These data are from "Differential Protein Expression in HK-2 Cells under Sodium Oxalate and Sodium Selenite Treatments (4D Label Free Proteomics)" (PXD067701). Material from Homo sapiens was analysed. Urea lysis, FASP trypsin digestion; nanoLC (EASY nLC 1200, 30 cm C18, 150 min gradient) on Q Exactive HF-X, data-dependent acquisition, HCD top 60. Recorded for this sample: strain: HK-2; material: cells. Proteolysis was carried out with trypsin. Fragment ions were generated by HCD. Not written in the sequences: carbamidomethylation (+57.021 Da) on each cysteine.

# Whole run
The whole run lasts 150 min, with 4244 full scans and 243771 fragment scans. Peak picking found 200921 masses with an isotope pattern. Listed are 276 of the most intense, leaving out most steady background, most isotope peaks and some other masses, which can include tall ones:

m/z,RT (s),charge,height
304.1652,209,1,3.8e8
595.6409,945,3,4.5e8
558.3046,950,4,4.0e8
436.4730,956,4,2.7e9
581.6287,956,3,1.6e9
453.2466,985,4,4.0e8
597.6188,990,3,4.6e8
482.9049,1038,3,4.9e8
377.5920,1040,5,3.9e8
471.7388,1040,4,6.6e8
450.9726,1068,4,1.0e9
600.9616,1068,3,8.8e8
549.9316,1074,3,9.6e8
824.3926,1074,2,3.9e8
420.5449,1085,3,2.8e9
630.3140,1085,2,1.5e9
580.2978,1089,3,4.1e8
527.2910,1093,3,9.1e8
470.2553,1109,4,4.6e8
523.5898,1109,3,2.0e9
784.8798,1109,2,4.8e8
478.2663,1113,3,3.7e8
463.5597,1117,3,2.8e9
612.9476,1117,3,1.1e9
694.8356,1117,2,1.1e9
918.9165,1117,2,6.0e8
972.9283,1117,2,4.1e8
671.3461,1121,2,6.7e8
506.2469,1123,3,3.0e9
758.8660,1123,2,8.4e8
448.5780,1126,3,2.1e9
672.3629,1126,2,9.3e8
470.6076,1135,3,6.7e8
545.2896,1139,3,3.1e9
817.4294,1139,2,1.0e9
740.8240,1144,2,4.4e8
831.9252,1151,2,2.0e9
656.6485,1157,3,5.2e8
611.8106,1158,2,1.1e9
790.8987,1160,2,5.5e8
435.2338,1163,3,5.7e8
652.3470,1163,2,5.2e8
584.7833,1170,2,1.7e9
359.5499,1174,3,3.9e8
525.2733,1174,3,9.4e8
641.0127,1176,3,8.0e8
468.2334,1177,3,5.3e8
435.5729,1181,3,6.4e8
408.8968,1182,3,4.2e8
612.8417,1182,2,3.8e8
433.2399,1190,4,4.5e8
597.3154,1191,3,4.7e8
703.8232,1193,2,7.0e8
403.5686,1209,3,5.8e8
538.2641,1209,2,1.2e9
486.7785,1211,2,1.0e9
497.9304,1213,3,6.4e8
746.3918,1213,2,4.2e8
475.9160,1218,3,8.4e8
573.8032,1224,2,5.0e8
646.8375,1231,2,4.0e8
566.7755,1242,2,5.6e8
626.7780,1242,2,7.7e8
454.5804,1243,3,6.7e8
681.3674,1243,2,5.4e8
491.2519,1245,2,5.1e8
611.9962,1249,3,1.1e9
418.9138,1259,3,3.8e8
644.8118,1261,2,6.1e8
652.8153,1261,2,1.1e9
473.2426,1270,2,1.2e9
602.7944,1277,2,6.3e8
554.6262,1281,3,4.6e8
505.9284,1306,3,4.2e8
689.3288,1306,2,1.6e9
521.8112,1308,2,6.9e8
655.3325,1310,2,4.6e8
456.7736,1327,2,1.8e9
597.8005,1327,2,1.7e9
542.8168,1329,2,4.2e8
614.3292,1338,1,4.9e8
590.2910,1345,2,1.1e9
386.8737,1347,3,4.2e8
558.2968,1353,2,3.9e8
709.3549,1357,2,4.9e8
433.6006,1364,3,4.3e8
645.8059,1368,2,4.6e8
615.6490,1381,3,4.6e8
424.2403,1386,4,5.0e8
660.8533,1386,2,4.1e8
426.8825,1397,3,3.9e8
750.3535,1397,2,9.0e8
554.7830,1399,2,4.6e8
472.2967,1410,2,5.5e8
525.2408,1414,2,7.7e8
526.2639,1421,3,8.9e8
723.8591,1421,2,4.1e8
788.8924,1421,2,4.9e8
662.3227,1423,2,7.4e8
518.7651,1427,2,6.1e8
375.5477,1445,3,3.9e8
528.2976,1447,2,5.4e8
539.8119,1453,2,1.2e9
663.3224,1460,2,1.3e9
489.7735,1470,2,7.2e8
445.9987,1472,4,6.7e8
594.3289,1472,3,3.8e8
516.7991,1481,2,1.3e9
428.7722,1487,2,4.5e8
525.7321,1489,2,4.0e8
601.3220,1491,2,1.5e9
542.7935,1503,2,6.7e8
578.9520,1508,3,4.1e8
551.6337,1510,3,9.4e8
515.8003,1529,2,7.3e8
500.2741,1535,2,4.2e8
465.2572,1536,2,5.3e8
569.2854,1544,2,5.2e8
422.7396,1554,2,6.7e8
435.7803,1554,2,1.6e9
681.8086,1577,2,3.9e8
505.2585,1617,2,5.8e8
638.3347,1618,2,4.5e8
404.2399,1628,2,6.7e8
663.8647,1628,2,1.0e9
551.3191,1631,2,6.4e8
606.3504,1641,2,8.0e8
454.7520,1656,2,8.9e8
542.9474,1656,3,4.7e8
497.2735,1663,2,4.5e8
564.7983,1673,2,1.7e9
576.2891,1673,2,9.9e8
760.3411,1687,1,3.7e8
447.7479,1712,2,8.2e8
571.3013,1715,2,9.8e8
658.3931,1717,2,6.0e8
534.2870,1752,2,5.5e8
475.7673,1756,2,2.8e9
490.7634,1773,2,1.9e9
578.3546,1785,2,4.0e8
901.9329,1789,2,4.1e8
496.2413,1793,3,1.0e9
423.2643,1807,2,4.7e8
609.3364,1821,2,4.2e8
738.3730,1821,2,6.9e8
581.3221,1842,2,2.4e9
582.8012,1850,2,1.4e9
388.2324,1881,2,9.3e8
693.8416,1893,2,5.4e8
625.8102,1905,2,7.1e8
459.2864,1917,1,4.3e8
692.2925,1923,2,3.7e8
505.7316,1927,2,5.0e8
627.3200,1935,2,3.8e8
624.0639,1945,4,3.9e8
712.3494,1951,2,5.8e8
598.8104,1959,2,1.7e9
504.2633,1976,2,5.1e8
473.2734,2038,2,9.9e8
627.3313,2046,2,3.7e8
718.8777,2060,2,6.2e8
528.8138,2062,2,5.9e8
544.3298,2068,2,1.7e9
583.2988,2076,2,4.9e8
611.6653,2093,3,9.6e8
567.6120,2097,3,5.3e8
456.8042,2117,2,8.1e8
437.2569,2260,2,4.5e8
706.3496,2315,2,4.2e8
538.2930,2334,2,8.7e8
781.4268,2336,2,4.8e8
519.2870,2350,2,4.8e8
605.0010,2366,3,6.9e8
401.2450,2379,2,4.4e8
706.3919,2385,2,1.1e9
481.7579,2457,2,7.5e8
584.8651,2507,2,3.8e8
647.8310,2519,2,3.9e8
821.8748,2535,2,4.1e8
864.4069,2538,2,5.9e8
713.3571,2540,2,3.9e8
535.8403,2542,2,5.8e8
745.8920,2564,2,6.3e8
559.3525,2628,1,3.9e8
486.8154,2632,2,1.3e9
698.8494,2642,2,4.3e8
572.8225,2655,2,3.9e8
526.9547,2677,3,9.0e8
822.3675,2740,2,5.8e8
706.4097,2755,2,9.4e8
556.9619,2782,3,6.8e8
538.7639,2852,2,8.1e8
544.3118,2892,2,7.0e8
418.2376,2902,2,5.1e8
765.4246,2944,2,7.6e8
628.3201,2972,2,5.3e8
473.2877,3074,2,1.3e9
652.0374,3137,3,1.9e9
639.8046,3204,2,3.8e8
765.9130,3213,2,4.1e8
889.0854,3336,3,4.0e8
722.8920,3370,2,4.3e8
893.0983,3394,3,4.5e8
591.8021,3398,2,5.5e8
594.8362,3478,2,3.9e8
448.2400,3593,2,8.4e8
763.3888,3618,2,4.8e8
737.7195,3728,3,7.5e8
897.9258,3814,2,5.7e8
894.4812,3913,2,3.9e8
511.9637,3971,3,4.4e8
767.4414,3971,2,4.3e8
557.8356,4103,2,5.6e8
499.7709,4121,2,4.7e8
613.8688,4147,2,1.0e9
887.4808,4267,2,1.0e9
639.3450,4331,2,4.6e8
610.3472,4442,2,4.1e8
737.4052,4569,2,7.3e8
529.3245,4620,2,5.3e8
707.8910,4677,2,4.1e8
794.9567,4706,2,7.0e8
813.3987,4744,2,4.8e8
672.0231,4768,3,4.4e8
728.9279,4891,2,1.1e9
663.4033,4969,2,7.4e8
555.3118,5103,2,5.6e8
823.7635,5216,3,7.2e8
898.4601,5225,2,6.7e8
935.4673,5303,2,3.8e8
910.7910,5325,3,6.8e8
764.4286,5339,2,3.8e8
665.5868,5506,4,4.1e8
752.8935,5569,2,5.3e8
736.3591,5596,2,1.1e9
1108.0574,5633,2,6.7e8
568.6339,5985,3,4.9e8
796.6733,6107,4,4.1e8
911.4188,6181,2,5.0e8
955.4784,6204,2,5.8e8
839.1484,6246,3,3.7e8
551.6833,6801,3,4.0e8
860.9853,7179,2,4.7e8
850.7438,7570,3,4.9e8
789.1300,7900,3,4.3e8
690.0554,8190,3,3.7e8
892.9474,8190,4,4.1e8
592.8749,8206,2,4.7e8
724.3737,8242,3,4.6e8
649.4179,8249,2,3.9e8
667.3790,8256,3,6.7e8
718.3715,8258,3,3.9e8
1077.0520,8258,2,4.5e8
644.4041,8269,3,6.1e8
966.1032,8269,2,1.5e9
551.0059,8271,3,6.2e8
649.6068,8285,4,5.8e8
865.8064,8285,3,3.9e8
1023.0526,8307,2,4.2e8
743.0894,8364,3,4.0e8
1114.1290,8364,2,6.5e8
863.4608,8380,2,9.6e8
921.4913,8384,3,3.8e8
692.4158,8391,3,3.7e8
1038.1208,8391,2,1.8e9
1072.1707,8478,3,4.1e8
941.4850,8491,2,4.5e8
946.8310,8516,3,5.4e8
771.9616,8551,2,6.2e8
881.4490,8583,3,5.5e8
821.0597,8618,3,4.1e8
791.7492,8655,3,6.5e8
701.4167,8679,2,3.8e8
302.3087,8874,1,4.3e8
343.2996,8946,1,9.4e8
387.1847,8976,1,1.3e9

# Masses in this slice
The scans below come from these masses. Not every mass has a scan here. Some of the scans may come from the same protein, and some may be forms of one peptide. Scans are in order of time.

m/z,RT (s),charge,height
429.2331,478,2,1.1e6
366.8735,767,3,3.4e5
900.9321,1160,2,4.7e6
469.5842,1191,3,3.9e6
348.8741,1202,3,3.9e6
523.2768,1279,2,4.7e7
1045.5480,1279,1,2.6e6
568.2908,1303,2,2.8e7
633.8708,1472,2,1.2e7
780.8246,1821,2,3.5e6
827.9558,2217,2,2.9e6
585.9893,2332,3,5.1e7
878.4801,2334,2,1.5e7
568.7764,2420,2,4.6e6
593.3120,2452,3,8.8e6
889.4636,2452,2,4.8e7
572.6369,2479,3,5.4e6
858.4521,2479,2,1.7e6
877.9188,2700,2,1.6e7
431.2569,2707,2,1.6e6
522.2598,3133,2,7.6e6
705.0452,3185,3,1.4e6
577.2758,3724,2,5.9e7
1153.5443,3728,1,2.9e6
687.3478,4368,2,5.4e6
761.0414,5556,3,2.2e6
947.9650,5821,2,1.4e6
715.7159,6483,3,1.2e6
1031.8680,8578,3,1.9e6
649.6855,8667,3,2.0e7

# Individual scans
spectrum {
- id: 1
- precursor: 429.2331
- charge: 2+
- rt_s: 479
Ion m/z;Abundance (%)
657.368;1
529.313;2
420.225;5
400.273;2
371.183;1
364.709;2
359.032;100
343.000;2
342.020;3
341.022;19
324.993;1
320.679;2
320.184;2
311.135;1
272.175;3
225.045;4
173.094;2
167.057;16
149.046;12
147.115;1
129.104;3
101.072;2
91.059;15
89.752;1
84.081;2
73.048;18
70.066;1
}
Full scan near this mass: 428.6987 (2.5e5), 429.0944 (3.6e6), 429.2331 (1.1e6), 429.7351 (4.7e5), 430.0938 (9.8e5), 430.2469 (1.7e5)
Ranked matches:
1. EAQEKPR (prob. 90%)
Source protein: Spectrin beta chain, non-erythrocytic 1 (SPTBN1, Q01082)
Matched peaks: 420.225 (p-H2O^2), 272.175 (y2), 101.072 (Imm-Q), 529.313 (y4), 320.679 (y5-NH3^2), 400.273 (y3), 364.709 (y6^2), 84.081 (Imm-K-NH3), 173.094 (a2), 320.184 (y5-H2O^2), 70.066 (Imm-P), 657.368 (y5), 311.135 (b3-H2O)

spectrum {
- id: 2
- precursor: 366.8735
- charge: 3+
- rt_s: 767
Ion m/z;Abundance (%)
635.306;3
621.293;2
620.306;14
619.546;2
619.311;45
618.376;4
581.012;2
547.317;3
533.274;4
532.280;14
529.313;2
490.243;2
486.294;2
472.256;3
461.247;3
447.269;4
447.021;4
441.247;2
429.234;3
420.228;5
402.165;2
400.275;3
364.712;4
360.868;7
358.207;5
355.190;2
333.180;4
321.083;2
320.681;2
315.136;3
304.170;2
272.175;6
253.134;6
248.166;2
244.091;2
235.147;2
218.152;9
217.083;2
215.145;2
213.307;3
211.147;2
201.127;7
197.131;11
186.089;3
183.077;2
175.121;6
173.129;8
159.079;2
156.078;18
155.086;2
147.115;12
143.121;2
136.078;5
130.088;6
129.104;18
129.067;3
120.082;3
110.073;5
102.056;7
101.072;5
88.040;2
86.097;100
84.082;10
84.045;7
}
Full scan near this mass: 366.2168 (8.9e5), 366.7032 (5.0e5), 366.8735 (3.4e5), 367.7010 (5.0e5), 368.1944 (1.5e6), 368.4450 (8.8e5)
Relative to scan 1, this peptide measures about 241.15 Da heavier. The peaks in common include that scan's y2, y3, y4 and y6^2.
Ranked matches:
1. QIEAQEKPR (prob. 98%)
Source protein: Spectrin beta chain, non-erythrocytic 1 (SPTBN1, Q01082)
Matched peaks: 86.097 (Imm-L/I), 84.082 (Imm-K-NH3), 84.045 (Imm-E-H2O), 360.868 (p-H2O^3), 102.056 (Imm-E), 175.121 (y1), 272.175 (y2), 420.228 (y7-H2O^2), 101.072 (a1), 364.712 (y6^2), 400.275 (y3), 429.234 (y7^2), 529.313 (y4), 320.681 (y5-NH3^2)

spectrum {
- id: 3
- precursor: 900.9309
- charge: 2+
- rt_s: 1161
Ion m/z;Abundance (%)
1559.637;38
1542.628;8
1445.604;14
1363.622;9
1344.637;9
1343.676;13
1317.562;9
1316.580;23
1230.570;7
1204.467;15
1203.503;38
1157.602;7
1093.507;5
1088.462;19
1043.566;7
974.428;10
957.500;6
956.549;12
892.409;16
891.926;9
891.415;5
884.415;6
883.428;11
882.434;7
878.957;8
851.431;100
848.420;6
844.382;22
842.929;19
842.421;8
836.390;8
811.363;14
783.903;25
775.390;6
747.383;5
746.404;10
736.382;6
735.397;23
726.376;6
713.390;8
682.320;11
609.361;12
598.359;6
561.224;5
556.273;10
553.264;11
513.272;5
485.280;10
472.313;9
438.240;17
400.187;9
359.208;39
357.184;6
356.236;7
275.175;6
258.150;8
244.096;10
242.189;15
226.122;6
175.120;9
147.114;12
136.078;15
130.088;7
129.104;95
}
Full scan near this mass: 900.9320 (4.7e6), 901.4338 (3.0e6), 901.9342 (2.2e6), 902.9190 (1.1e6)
Ranked matches:
1. IKNEIDNYEEDYQK (prob. 99%)
Source protein: Spectrin beta chain, non-erythrocytic 1 (SPTBN1, Q01082)
Matched peaks: 129.104 (y1-H2O), 1203.503 (y9), 1559.637 (y12), 1316.580 (y10), 844.382 (y13^2), 1088.462 (y8), 438.240 (y3), 892.409 (p-NH3^2), 242.189 (b2), 136.078 (Imm-Y), 1445.604 (y11), 811.363 (y6), 147.114 (y1), 682.320 (y5), 553.264 (y4), 485.280 (b4), 974.428 (y7), 1363.622 (b11), 891.926 (p-H2O^2), 258.150 (y2-NH3), 713.390 (b6), 1542.628 (y12-NH3), 1230.570 (b10-H2O), 356.236 (b3), 130.088 (y1-NH3), 598.359 (b5), 275.175 (y2)

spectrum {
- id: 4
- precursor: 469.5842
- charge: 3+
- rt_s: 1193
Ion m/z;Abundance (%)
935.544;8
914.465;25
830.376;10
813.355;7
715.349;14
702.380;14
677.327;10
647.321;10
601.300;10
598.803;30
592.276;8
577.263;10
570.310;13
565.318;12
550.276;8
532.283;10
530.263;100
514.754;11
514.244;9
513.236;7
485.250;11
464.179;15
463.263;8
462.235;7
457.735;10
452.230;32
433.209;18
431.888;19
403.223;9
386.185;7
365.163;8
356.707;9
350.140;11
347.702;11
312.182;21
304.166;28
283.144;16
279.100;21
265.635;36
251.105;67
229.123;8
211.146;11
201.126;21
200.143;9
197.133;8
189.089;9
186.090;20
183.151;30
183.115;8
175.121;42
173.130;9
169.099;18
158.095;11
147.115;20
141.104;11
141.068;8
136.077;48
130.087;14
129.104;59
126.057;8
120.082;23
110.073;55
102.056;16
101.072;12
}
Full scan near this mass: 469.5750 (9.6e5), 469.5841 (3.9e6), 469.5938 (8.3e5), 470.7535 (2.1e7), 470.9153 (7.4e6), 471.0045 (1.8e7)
Ranked matches:
1. LPPANPDHIGGYR (prob. 99%)
Source protein: Electrogenic aspartate/glutamate antiporter SLC25A12, mitochondrial (SLC25A12, O75746)
Matched peaks: 110.073 (Imm-H), 136.077 (Imm-Y), 175.121 (y1), 452.230 (y4), 183.151 (a2), 598.803 (y11^2), 914.465 (y8), 431.888 (y12^3), 283.144 (int PAN), 702.380 (y6), 565.318 (y5), 211.146 (b2), 158.095 (y1-NH3), 514.754 (y9^2), 457.735 (y8^2), 647.321 (y12^2), 550.276 (y10^2)

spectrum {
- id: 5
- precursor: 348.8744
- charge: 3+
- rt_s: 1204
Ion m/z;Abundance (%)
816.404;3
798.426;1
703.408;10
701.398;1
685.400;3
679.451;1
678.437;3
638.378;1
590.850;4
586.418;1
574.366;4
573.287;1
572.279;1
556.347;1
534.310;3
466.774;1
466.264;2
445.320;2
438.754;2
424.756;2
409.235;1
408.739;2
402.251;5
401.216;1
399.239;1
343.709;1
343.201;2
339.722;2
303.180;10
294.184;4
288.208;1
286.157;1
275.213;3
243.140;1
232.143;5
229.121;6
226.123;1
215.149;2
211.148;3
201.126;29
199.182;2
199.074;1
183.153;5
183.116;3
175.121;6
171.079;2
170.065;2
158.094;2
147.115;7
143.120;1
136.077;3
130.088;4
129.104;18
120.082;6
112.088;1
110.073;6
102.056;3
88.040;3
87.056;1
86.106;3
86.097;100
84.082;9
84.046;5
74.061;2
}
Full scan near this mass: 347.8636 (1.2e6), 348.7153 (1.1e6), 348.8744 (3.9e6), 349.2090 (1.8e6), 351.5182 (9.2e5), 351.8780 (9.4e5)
Ranked matches:
1. IDIEEGIKK (prob. 99%)
Source protein: Succinate--CoA ligase [ADP-forming] subunit beta, mitochondrial (SUCLA2, Q9P2R7)
Matched peaks: 86.097 (Imm-L/I), 201.126 (a2), 129.104 (y1-H2O), 703.408 (y6), 84.082 (Imm-K-NH3), 147.115 (y1), 229.121 (b2), 84.046 (Imm-E-H2O), 130.088 (y1-NH3), 574.366 (y5), 102.056 (Imm-E), 275.213 (y2), 685.400 (y6-H2O), 88.040 (Imm-D), 445.320 (y4), 74.061 (y1^2), 466.264 (y8^2), 343.201 (y6-H2O^2)

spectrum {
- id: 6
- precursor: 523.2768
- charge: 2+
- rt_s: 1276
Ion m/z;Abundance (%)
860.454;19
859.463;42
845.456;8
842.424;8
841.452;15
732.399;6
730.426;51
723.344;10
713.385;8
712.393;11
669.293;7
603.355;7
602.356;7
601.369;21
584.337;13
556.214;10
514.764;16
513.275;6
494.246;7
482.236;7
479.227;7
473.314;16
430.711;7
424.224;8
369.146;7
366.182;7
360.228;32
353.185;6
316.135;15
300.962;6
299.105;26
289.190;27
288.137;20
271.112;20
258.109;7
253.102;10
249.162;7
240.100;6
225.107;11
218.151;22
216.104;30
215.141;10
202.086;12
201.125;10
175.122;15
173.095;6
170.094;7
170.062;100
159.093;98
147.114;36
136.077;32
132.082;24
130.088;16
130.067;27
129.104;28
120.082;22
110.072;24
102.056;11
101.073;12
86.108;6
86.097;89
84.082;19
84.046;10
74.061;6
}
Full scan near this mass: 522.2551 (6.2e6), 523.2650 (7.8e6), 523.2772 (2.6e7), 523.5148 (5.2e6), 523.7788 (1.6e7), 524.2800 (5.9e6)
Ranked matches:
1. WEAEAVAAAK (prob. 98%)
Source protein: Tubulin polyglutamylase TTLL11 (TTLL11, Q8NHH1)
Matched peaks: 159.093 (Imm-W), 730.426 (y8), 859.463 (y9), 147.114 (y1), 360.228 (y4), 129.104 (y1-H2O), 289.190 (y3), 218.151 (y2), 288.137 (a2), 84.082 (Imm-K-NH3), 130.088 (y1-NH3), 514.764 (p-NH3^2), 841.452 (y9-H2O), 316.135 (b2), 102.056 (Imm-E), 201.125 (y2-NH3), 84.046 (Imm-E-H2O), 713.385 (y8-NH3), 842.424 (y9-NH3)

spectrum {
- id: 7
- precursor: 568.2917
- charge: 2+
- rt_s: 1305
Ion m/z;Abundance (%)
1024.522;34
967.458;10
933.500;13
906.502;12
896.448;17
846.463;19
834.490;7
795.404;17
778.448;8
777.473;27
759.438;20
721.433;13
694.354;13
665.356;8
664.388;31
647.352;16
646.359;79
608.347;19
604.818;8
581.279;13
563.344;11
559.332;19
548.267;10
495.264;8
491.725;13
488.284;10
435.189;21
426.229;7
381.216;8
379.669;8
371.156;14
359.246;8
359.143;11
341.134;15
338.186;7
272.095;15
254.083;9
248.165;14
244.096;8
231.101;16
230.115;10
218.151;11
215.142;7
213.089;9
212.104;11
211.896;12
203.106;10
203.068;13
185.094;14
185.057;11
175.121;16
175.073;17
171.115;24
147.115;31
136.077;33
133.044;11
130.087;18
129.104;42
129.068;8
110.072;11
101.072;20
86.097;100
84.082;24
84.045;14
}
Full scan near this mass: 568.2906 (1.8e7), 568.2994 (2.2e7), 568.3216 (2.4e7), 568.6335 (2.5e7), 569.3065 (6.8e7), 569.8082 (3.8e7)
Ranked matches:
1. DSSSLSAEAIR (prob. 99%)
Source protein: Spectrin beta chain, non-erythrocytic 1 (SPTBN1, Q01082)
Matched peaks: 86.097 (Imm-L/I), 646.359 (y6), 759.438 (y7), 846.463 (y8), 559.332 (y5), 175.073 (a2), 175.121 (y1), 84.045 (Imm-E-H2O), 933.500 (y9), 203.068 (b2), 185.057 (b2-H2O), 488.284 (y4), 359.246 (y3)

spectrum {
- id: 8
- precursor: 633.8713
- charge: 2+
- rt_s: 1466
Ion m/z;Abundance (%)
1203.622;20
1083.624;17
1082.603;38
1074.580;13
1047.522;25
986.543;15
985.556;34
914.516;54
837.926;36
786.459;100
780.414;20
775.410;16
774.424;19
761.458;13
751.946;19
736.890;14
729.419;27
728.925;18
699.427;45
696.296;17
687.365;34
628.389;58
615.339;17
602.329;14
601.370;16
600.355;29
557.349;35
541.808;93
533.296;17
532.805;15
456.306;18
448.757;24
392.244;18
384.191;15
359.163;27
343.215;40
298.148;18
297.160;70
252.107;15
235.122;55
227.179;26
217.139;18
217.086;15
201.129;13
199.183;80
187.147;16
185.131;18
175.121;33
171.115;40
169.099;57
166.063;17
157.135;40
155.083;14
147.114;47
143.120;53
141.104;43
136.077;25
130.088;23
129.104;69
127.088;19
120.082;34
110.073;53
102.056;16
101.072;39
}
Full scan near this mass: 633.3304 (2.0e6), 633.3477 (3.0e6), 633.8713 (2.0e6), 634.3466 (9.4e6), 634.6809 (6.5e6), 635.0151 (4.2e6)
Ranked matches:
1. ALPAQSAATLPAR (prob. 99%)
Source protein: Spectrin beta chain, non-erythrocytic 1 (SPTBN1, Q01082)
Matched peaks: 786.459 (y8), 541.808 (y11^2), 297.160 (int PAQ), 628.389 (y6), 914.516 (y9), 699.427 (y7), 157.135 (a2), 343.215 (y3), 101.072 (Imm-Q), 1082.603 (y11), 557.349 (y5), 985.556 (y10), 175.121 (y1), 448.757 (y9-H2O^2), 185.131 (b2), 533.296 (y11-NH3^2), 532.805 (y11-H2O^2), 384.191 (int PAQS)

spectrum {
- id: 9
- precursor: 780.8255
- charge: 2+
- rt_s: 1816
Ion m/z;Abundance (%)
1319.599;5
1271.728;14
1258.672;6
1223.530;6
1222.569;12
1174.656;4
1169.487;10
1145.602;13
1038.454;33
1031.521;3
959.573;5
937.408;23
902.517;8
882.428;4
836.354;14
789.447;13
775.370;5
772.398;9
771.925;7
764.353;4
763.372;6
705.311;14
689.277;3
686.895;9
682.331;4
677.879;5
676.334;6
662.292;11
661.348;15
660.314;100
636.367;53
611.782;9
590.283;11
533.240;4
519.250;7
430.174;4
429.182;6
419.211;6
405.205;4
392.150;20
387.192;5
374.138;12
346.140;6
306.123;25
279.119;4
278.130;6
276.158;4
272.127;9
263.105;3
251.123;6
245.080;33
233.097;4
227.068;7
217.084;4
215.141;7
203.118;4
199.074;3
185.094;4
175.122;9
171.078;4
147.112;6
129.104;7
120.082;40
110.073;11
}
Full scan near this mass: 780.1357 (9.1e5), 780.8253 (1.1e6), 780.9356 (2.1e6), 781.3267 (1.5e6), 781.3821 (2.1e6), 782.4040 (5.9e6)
Ranked matches:
1. EDFMTTMDANEEK (prob. 99%)
Source protein: Spectrin beta chain, non-erythrocytic 1 (SPTBN1, Q01082)
Matched peaks: 120.082 (Imm-F), 1038.454 (y9), 245.080 (b2), 937.408 (y8), 392.150 (b3), 836.354 (y7), 705.311 (y6), 374.138 (b3-H2O), 590.283 (y5), 1169.487 (y10), 129.104 (y1-H2O), 227.068 (b2-H2O), 519.250 (y4), 147.112 (y1), 387.192 (y3-H2O), 276.158 (y2), 217.084 (a2), 405.205 (y3)

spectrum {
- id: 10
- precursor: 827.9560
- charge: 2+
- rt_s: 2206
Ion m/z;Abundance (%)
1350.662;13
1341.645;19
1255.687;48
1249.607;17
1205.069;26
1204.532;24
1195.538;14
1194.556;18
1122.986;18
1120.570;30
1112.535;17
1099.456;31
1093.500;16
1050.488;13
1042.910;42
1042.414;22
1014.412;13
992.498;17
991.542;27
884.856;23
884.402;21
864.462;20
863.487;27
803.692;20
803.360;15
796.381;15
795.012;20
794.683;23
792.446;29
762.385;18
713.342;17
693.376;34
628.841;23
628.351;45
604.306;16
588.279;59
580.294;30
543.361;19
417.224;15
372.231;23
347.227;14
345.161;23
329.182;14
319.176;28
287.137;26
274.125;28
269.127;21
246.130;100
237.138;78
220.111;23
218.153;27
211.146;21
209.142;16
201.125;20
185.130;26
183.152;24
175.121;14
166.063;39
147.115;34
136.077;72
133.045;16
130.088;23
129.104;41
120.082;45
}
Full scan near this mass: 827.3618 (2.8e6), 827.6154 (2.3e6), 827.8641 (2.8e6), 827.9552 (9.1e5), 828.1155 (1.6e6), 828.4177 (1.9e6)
Ranked matches:
1. AASGIPYHSEVPVSLK (prob. 70%)
Source protein: Spectrin beta chain, non-erythrocytic 1 (SPTBN1, Q01082), if the peptide is right
Matched peaks: 136.077 (Imm-Y), 1255.687 (y11), 628.351 (y11^2), 129.104 (y1-H2O), 147.115 (y1), 792.446 (y15^2), 287.137 (b4), 130.088 (y1-NH3), 269.127 (b4-H2O), 543.361 (y5), 1112.535 (b11), 347.227 (y3)

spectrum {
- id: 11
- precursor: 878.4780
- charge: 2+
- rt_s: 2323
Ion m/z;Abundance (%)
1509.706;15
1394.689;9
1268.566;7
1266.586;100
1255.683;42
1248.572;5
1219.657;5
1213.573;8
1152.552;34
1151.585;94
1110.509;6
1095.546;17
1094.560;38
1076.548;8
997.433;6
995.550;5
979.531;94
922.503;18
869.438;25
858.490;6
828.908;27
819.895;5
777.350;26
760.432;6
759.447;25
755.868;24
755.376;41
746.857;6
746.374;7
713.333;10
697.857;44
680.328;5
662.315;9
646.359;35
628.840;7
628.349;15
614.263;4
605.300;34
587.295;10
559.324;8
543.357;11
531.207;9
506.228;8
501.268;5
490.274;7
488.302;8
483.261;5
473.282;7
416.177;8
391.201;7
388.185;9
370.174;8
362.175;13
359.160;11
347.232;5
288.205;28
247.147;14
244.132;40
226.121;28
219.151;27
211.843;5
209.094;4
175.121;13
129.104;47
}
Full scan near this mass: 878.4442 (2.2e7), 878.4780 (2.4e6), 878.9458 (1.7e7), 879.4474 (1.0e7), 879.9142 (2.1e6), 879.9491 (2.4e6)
Ranked matches:
1. TAASGIPYHSEVPVSLK (prob. 90%)
Source protein: Spectrin beta chain, non-erythrocytic 1 (SPTBN1, Q01082)
Matched peaks: 129.104 (y1-H2O), 1255.683 (y11), 244.132 (b3), 226.121 (b3-H2O), 628.349 (y11^2), 543.357 (y5), 388.185 (b5), 1213.573 (b12), 370.174 (b5-H2O), 858.490 (y8), 501.268 (b6), 483.261 (b6-H2O), 995.550 (y9), 347.232 (y3)

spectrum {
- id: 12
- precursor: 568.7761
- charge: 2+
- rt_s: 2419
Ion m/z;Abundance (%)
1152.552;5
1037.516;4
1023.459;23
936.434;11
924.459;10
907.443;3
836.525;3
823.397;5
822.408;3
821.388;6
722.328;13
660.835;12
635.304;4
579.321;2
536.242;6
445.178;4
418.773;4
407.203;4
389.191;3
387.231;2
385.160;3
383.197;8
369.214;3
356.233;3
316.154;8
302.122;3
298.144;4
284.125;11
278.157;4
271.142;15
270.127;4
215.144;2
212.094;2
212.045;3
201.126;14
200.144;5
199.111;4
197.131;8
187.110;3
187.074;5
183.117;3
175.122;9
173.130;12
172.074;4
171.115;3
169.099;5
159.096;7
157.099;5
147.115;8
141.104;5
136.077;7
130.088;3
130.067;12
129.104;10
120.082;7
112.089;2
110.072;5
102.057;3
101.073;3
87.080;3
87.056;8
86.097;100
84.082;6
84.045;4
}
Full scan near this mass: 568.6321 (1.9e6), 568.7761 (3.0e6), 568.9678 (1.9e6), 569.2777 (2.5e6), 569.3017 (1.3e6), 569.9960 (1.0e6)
Ranked matches:
1. ISDVWEEMK (prob. 99%)
Source protein: Spectrin beta chain, non-erythrocytic 1 (SPTBN1, Q01082)
Matched peaks: 86.097 (Imm-L/I), 1023.459 (y8), 201.126 (b2), 722.328 (y5), 173.130 (a2), 936.434 (y7), 129.104 (y1-H2O), 147.115 (y1), 316.154 (b3), 159.096 (Imm-W), 84.082 (Imm-K-NH3), 821.388 (y6), 536.242 (y4), 278.157 (y2), 445.178 (int WEE), 407.203 (y3), 84.045 (Imm-E-H2O), 298.144 (b3-H2O), 102.057 (Imm-E), 183.117 (b2-H2O), 130.088 (y1-NH3), 389.191 (y3-H2O)

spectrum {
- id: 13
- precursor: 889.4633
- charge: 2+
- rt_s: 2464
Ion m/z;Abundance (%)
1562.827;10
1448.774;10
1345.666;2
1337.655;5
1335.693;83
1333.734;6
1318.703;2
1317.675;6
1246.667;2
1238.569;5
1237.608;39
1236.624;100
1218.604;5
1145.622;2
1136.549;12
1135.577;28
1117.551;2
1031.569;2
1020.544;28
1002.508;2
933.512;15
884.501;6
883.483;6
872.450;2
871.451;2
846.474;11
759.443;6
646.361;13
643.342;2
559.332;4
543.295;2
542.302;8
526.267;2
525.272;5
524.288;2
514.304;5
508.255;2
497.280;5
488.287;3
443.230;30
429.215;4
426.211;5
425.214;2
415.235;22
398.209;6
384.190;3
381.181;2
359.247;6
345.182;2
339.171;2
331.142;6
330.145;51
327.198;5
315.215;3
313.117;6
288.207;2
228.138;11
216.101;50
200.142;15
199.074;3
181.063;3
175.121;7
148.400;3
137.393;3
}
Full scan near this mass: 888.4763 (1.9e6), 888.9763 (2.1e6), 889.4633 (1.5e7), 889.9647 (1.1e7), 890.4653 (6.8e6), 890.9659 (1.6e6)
Compared with scan 7, this peptide measures about 642.34 Da heavier. Shared peaks include scan 7's y1, y3, y4, y5, y6, y7, y8 and y9.
Ranked matches:
1. SQNIVTDSSSLSAEAIR (prob. 99%)
Source protein: Spectrin beta chain, non-erythrocytic 1 (SPTBN1, Q01082)
Matched peaks: 1236.624 (y12), 1335.693 (y13), 330.145 (b3), 216.101 (b2), 443.230 (b4), 1135.577 (y11), 1020.544 (y10), 415.235 (y8-NH3^2), 200.142 (int NI-CO), 933.512 (y9), 646.361 (y6), 228.138 (int NI), 846.474 (y8), 1448.774 (y14), 1562.827 (y15), 542.302 (b5), 175.121 (y1), 359.247 (y3), 759.443 (y7), 313.117 (b3-NH3), 1317.675 (y13-H2O), 426.211 (b4-NH3), 525.272 (b5-NH3), 1218.604 (y12-H2O), 514.304 (a5), 559.332 (y5), 199.074 (b2-NH3), 488.287 (y4), 425.214 (b4-H2O), 643.342 (b6), 288.207 (y2), 524.288 (b5-H2O), 1117.551 (y11-H2O)

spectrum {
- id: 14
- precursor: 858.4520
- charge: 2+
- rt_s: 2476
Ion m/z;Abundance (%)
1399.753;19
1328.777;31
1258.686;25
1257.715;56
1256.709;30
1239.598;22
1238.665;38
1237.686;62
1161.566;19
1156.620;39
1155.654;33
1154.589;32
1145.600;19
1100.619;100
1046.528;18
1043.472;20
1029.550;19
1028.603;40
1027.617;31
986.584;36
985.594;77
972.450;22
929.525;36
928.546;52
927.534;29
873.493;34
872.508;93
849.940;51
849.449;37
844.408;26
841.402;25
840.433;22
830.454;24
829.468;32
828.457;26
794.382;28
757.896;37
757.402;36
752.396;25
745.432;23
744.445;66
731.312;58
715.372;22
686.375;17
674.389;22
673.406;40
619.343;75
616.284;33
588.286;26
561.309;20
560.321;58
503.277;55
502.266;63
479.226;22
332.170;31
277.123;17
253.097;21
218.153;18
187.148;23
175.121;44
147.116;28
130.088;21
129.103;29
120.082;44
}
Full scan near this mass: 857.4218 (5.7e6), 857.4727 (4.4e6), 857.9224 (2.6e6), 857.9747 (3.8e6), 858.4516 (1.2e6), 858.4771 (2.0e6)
Ranked matches:
1. TTFEHDIQALGTQVR (prob. 99%)
Source protein: Spectrin beta chain, non-erythrocytic 1 (SPTBN1, Q01082)
Matched peaks: 1100.619 (y10), 872.508 (y8), 985.594 (y9), 619.343 (y11^2), 744.445 (y7), 1237.686 (y11), 731.312 (b6), 560.321 (y5), 849.940 (p-NH3^2), 175.121 (y1), 120.082 (Imm-F), 673.406 (y6), 849.449 (p-H2O^2), 757.402 (y13^2), 616.284 (b5), 332.170 (b3-H2O), 588.286 (a5), 844.408 (b7), 479.226 (b4), 972.450 (b8), 253.097 (int HD), 277.123 (int FE)

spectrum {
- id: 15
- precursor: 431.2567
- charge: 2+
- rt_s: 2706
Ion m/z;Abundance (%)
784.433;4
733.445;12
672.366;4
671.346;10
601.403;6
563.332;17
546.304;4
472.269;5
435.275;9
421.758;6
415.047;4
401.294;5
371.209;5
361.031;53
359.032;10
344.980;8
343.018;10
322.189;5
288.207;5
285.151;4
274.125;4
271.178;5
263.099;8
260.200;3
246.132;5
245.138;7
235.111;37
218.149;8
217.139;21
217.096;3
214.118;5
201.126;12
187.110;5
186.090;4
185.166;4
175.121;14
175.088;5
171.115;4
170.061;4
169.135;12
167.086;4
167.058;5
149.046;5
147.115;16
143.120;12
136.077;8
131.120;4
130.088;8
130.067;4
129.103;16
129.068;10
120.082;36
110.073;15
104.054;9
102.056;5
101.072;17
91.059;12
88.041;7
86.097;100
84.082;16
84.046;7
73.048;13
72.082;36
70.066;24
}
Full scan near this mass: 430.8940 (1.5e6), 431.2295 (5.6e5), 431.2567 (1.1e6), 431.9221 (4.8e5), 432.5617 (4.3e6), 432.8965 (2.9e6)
Ranked matches:
1. QIGQFLR (prob. 40%)
2. GAGLQLFR (prob. 35%)
The fragments do not clearly separate these candidates.
Matched peaks (top candidate): 86.097 (Imm-L/I), 120.082 (Imm-F), 563.332 (y4), 101.072 (a1), 175.121 (y1), 733.445 (y6), 435.275 (y3), 84.046 (Imm-Q-NH3), 271.178 (a3), 288.207 (y2)

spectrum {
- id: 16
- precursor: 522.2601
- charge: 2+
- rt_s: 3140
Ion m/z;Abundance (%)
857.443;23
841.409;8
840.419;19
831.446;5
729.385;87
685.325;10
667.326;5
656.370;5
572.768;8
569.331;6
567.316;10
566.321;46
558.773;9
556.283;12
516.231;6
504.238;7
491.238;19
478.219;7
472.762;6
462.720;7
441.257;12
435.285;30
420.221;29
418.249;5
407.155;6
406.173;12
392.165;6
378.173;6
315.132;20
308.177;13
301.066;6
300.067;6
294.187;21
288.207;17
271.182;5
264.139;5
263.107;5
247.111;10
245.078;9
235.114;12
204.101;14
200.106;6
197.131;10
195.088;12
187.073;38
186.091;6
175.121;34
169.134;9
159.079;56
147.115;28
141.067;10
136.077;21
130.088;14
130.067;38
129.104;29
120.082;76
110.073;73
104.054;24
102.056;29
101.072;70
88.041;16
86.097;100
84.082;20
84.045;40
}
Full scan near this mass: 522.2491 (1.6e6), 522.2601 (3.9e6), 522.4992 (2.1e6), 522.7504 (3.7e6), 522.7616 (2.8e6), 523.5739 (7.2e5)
Ranked matches:
1. DAQYMFLR (prob. 98%)
Source protein: Spectrin beta chain, non-erythrocytic 1 (SPTBN1, Q01082)
Matched peaks: 86.097 (Imm-L/I), 729.385 (y5), 120.082 (Imm-F), 101.072 (Imm-Q), 159.079 (a2), 566.321 (y4), 84.045 (Imm-Q-NH3), 187.073 (b2), 175.121 (y1), 104.054 (Imm-M), 857.443 (y6), 136.077 (Imm-Y), 315.132 (b3), 840.419 (y6-NH3), 288.207 (y2), 88.041 (a1), 200.106 (int AQ), 271.182 (y2-NH3), 418.249 (y3-NH3)

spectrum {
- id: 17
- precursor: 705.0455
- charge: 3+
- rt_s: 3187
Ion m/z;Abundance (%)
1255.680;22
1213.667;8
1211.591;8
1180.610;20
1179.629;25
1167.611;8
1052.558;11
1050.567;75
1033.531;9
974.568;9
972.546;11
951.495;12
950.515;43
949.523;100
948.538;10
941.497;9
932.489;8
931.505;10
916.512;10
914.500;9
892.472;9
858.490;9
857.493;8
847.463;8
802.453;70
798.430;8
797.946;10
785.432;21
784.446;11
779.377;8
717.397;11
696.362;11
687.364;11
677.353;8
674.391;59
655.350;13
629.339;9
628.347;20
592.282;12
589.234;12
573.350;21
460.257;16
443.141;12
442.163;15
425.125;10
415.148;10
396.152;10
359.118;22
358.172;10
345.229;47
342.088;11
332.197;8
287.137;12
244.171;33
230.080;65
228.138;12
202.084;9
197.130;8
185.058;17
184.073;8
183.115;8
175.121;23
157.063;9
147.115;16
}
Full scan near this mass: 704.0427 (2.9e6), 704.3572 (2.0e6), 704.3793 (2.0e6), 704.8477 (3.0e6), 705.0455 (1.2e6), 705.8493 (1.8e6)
Ranked matches: not identified

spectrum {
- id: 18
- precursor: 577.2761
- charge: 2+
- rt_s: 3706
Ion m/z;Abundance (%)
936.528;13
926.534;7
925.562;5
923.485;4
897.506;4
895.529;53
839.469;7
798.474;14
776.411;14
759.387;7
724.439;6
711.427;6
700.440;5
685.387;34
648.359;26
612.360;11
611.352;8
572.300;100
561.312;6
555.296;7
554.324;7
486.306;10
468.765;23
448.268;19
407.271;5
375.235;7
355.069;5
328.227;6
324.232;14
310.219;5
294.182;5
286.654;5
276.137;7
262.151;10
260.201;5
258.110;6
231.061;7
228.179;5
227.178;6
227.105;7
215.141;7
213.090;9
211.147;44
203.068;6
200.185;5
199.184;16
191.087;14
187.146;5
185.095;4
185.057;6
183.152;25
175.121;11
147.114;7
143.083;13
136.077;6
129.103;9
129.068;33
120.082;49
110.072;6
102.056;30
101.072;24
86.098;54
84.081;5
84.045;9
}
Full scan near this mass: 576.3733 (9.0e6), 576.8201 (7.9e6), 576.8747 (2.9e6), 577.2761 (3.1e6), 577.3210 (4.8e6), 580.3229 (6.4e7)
Ranked matches:
1. DDFQSWLSR (prob. 95%)
Source protein: Spectrin beta chain, non-erythrocytic 1 (SPTBN1, Q01082)
Matched peaks: 86.098 (Imm-L/I), 120.082 (Imm-F), 648.359 (y5), 101.072 (Imm-Q), 776.411 (y6), 175.121 (y1), 262.151 (y2), 84.045 (Imm-Q-NH3), 759.387 (y6-NH3), 231.061 (b2), 375.235 (y3), 561.312 (y4), 203.068 (a2), 923.485 (y7)

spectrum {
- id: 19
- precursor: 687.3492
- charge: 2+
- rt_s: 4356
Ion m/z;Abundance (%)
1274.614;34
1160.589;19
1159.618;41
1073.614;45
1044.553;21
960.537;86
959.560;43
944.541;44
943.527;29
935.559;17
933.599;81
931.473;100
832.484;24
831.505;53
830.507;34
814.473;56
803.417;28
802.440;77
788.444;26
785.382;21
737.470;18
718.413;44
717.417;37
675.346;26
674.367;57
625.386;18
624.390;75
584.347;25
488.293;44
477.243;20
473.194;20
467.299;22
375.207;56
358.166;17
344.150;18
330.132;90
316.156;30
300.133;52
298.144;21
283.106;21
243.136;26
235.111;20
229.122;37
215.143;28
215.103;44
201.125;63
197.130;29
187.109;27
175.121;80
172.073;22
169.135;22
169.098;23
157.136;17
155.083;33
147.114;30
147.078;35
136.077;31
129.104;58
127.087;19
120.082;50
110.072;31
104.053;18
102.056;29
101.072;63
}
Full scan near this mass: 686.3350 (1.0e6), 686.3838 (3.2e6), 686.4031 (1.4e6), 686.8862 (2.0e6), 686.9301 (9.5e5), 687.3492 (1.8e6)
Ranked matches:
1. VDDLEQWIAER (prob. 99%)
Source protein: Spectrin beta chain, non-erythrocytic 1 (SPTBN1, Q01082)
Matched peaks: 931.473 (y7), 330.132 (b3), 175.121 (y1), 101.072 (Imm-Q), 674.367 (y5), 375.207 (y3), 488.293 (y4), 215.103 (b2), 1274.614 (y10), 102.056 (Imm-E), 187.109 (a2), 1044.553 (y8), 473.194 (int DDLE), 344.150 (int DDL), 358.166 (int DLE)

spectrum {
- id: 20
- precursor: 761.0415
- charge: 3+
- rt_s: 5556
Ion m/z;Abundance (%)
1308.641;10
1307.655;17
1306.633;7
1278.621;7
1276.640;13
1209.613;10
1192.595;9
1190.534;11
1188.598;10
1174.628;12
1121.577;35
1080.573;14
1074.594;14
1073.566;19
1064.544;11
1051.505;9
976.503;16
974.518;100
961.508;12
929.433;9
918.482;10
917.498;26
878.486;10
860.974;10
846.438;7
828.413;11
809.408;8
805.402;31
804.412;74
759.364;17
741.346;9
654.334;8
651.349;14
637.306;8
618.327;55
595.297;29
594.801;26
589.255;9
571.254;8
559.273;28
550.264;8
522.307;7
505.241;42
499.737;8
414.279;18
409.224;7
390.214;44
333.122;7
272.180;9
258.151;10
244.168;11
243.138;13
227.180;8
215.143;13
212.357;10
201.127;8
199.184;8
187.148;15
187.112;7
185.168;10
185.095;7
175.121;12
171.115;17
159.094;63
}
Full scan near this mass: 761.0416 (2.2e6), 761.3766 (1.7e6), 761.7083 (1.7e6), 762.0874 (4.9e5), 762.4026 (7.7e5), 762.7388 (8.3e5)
Ranked matches:
1. VASEDSGLSTCTVGLWIDAGSR (prob. 99%)
Source protein: Mitochondrial-processing peptidase subunit beta (PMPCB, O75439)
Matched peaks: 974.518 (y9), 804.412 (y7), 159.094 (Imm-W), 618.327 (y6), 390.214 (y4), 505.241 (y5), 917.498 (y8), 1073.566 (y10), 171.115 (b2), 759.364 (b8), 175.121 (y1), 1174.628 (y11), 1190.534 (b12-H2O), 258.151 (b3), 741.346 (b8-H2O), 929.433 (b10-H2O), 589.255 (b6), 809.408 (y15-H2O^2), 201.127 (int LS), 571.254 (b6-H2O)

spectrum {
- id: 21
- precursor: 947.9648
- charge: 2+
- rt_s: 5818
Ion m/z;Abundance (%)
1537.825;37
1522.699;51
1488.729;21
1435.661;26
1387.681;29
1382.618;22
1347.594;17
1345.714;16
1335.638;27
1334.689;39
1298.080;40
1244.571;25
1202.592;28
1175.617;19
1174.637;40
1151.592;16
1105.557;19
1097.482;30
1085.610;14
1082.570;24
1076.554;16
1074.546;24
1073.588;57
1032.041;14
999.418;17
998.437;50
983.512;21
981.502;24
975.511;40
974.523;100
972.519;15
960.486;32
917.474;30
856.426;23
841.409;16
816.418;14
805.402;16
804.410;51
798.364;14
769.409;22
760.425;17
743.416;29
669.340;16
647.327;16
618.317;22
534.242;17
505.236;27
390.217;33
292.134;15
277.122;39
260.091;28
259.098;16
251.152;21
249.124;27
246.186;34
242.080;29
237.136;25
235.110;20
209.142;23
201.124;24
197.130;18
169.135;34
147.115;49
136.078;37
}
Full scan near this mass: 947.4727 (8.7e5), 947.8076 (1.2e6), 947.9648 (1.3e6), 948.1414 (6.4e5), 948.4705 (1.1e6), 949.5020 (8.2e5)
Compared with scan 20, the neutral mass is about 386.19 Da lighter. Recurring here: scan 20's y4, y5, y6, y7, y9, y10 and y11.
Ranked matches:
1. DSGLSTCTVGLWIDAGSR (prob. 99%)
Source protein: Mitochondrial-processing peptidase subunit beta (PMPCB, O75439)
Matched peaks: 974.523 (y9), 1073.588 (y10), 804.410 (y7), 1174.637 (y11), 1334.689 (y12), 390.217 (y4), 917.474 (y8), 242.080 (b3-H2O), 260.091 (b3), 505.236 (y5), 618.317 (y6)

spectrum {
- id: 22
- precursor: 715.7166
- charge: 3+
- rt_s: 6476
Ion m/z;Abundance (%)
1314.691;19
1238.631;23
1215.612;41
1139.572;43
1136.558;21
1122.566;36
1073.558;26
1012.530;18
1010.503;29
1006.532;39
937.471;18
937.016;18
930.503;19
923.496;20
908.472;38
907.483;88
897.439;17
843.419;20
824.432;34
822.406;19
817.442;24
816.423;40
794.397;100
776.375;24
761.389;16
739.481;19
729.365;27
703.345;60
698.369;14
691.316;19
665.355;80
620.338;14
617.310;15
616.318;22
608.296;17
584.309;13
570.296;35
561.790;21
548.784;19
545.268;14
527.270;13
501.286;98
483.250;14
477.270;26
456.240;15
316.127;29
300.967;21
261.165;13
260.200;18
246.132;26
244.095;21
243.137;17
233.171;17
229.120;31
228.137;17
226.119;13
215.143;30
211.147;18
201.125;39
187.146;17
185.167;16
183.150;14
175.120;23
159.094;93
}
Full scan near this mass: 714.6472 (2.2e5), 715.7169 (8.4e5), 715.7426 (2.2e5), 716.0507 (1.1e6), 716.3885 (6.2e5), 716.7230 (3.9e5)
Ranked matches:
1. LTGLHK[Carbamyl]MWEVLESTTQTK (prob. 35%)
Source protein: Spectrin beta chain, non-erythrocytic 1 (SPTBN1, Q01082), if the peptide is right
Matched peaks: 794.397 (y7), 159.094 (Imm-W), 907.483 (y8), 665.355 (y6), 1139.572 (b9), 1006.532 (y9), 1122.566 (b9-NH3), 570.296 (b9^2), 824.432 (b7), 215.143 (b2), 477.270 (y4), 776.375 (y7-H2O), 1238.631 (b10), 937.471 (y15^2), 187.146 (a2)

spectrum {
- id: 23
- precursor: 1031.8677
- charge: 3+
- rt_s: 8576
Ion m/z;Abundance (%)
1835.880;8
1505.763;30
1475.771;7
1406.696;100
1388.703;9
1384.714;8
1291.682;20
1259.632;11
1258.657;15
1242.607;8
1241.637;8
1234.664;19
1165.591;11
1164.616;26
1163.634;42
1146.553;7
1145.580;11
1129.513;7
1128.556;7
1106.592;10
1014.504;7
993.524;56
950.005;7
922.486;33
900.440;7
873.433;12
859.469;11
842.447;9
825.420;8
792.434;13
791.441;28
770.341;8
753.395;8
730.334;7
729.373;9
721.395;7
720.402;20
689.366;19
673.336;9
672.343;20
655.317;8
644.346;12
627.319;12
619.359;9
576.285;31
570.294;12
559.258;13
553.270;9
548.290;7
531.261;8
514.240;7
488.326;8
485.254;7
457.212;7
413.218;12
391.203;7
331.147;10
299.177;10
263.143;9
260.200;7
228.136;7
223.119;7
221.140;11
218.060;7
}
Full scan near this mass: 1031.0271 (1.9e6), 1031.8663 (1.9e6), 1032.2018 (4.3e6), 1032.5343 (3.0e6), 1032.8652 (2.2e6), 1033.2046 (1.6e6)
Ranked matches:
1. ANLNYIGLDGNIGCLVN[Deamidated]GAGLAMATMDIIK (prob. 98%)
Source protein: Succinate--CoA ligase [ADP-forming] subunit beta, mitochondrial (SUCLA2, Q9P2R7)
Matched peaks: 1406.696 (y14), 993.524 (y9), 1163.634 (y11), 922.486 (y8), 576.285 (b5), 1505.763 (y15), 791.441 (y7), 672.343 (b6-NH3), 1291.682 (y13), 720.402 (y6), 689.366 (b6), 1234.664 (y12), 1258.657 (b12), 559.258 (b5-NH3), 413.218 (b4), 1145.580 (b11), 1165.591 (y23-H2O^2), 859.469 (b8), 1259.632 (y25^2), 331.147 (int IGC), 299.177 (b3), 1106.592 (y10), 842.447 (b8-NH3), 619.359 (y5), 1388.703 (y14-H2O), 729.373 (b7-NH3), 1835.880 (y18), 1241.637 (b12-NH3), 753.395 (y15^2), 228.136 (int NL), 218.060 (int GC), 391.203 (int LNY), 1128.556 (b11-NH3), 260.200 (y2), 1014.504 (b10-NH3), 548.290 (a5)

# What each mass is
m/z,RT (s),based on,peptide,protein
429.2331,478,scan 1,EAQEKPR,SPTBN1
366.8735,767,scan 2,QIEAQEKPR,SPTBN1
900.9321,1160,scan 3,IKNEIDNYEEDYQK,SPTBN1
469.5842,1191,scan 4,LPPANPDHIGGYR,SLC25A12
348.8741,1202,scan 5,IDIEEGIKK,SUCLA2
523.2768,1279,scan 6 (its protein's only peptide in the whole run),WEAEAVAAAK,TTLL11 (rests on one peptide)
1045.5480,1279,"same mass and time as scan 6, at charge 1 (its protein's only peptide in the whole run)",WEAEAVAAAK,TTLL11 (rests on one peptide)
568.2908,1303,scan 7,DSSSLSAEAIR,SPTBN1
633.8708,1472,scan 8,ALPAQSAATLPAR,SPTBN1
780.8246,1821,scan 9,EDFMTTMDANEEK,SPTBN1
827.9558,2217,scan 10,AASGIPYHSEVPVSLK (uncertain),"SPTBN1, if the peptide is right"
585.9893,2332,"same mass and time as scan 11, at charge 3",TAASGIPYHSEVPVSLK,SPTBN1
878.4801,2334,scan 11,TAASGIPYHSEVPVSLK,SPTBN1
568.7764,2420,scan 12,ISDVWEEMK,SPTBN1
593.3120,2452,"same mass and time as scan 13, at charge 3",SQNIVTDSSSLSAEAIR,SPTBN1
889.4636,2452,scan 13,SQNIVTDSSSLSAEAIR,SPTBN1
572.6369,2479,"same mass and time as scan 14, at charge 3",TTFEHDIQALGTQVR,SPTBN1
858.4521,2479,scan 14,TTFEHDIQALGTQVR,SPTBN1
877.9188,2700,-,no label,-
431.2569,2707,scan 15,QIGQFLR (only a guess),-
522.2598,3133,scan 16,DAQYMFLR,SPTBN1
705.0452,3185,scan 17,no label,-
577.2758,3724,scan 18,DDFQSWLSR,SPTBN1
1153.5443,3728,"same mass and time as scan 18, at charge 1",DDFQSWLSR,SPTBN1
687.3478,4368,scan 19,VDDLEQWIAER,SPTBN1
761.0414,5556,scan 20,VASEDSGLSTCTVGLWIDAGSR,PMPCB
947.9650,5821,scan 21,DSGLSTCTVGLWIDAGSR,PMPCB
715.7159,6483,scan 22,LTGLHK[Carbamyl]MWEVLESTTQTK (only a guess),"SPTBN1, if the peptide is right"
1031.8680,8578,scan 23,ANLNYIGLDGNIGCLVN[Deamidated]GAGLAMATMDIIK,SUCLA2
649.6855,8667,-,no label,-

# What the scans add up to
- Scans 1, 2, 3, 7, 8, 9, 11, 12, 13, 14, 16, 18 and 19: 13 peptides of Spectrin beta chain, non-erythrocytic 1 (SPTBN1, Q01082). These scans cover residues 1040-1048, 1072-1080, 1107-1120, 1134-1141, 1212-1224, 1548-1564, 1707-1717, 1847-1861, 1933-1941, 2179-2191 and 2242-2258 of its 2364 residues. Scans 10 and 22 may belong here too.
- Scans 5 and 23: 2 peptides of Succinate--CoA ligase [ADP-forming] subunit beta, mitochondrial (SUCLA2, Q9P2R7). These scans cover residues 208-216 and 307-336 of its 463 residues.
- Scans 20 and 21: 2 peptides of Mitochondrial-processing peptidase subunit beta (PMPCB, O75439). These scans cover residues 69-90 of its 489 residues.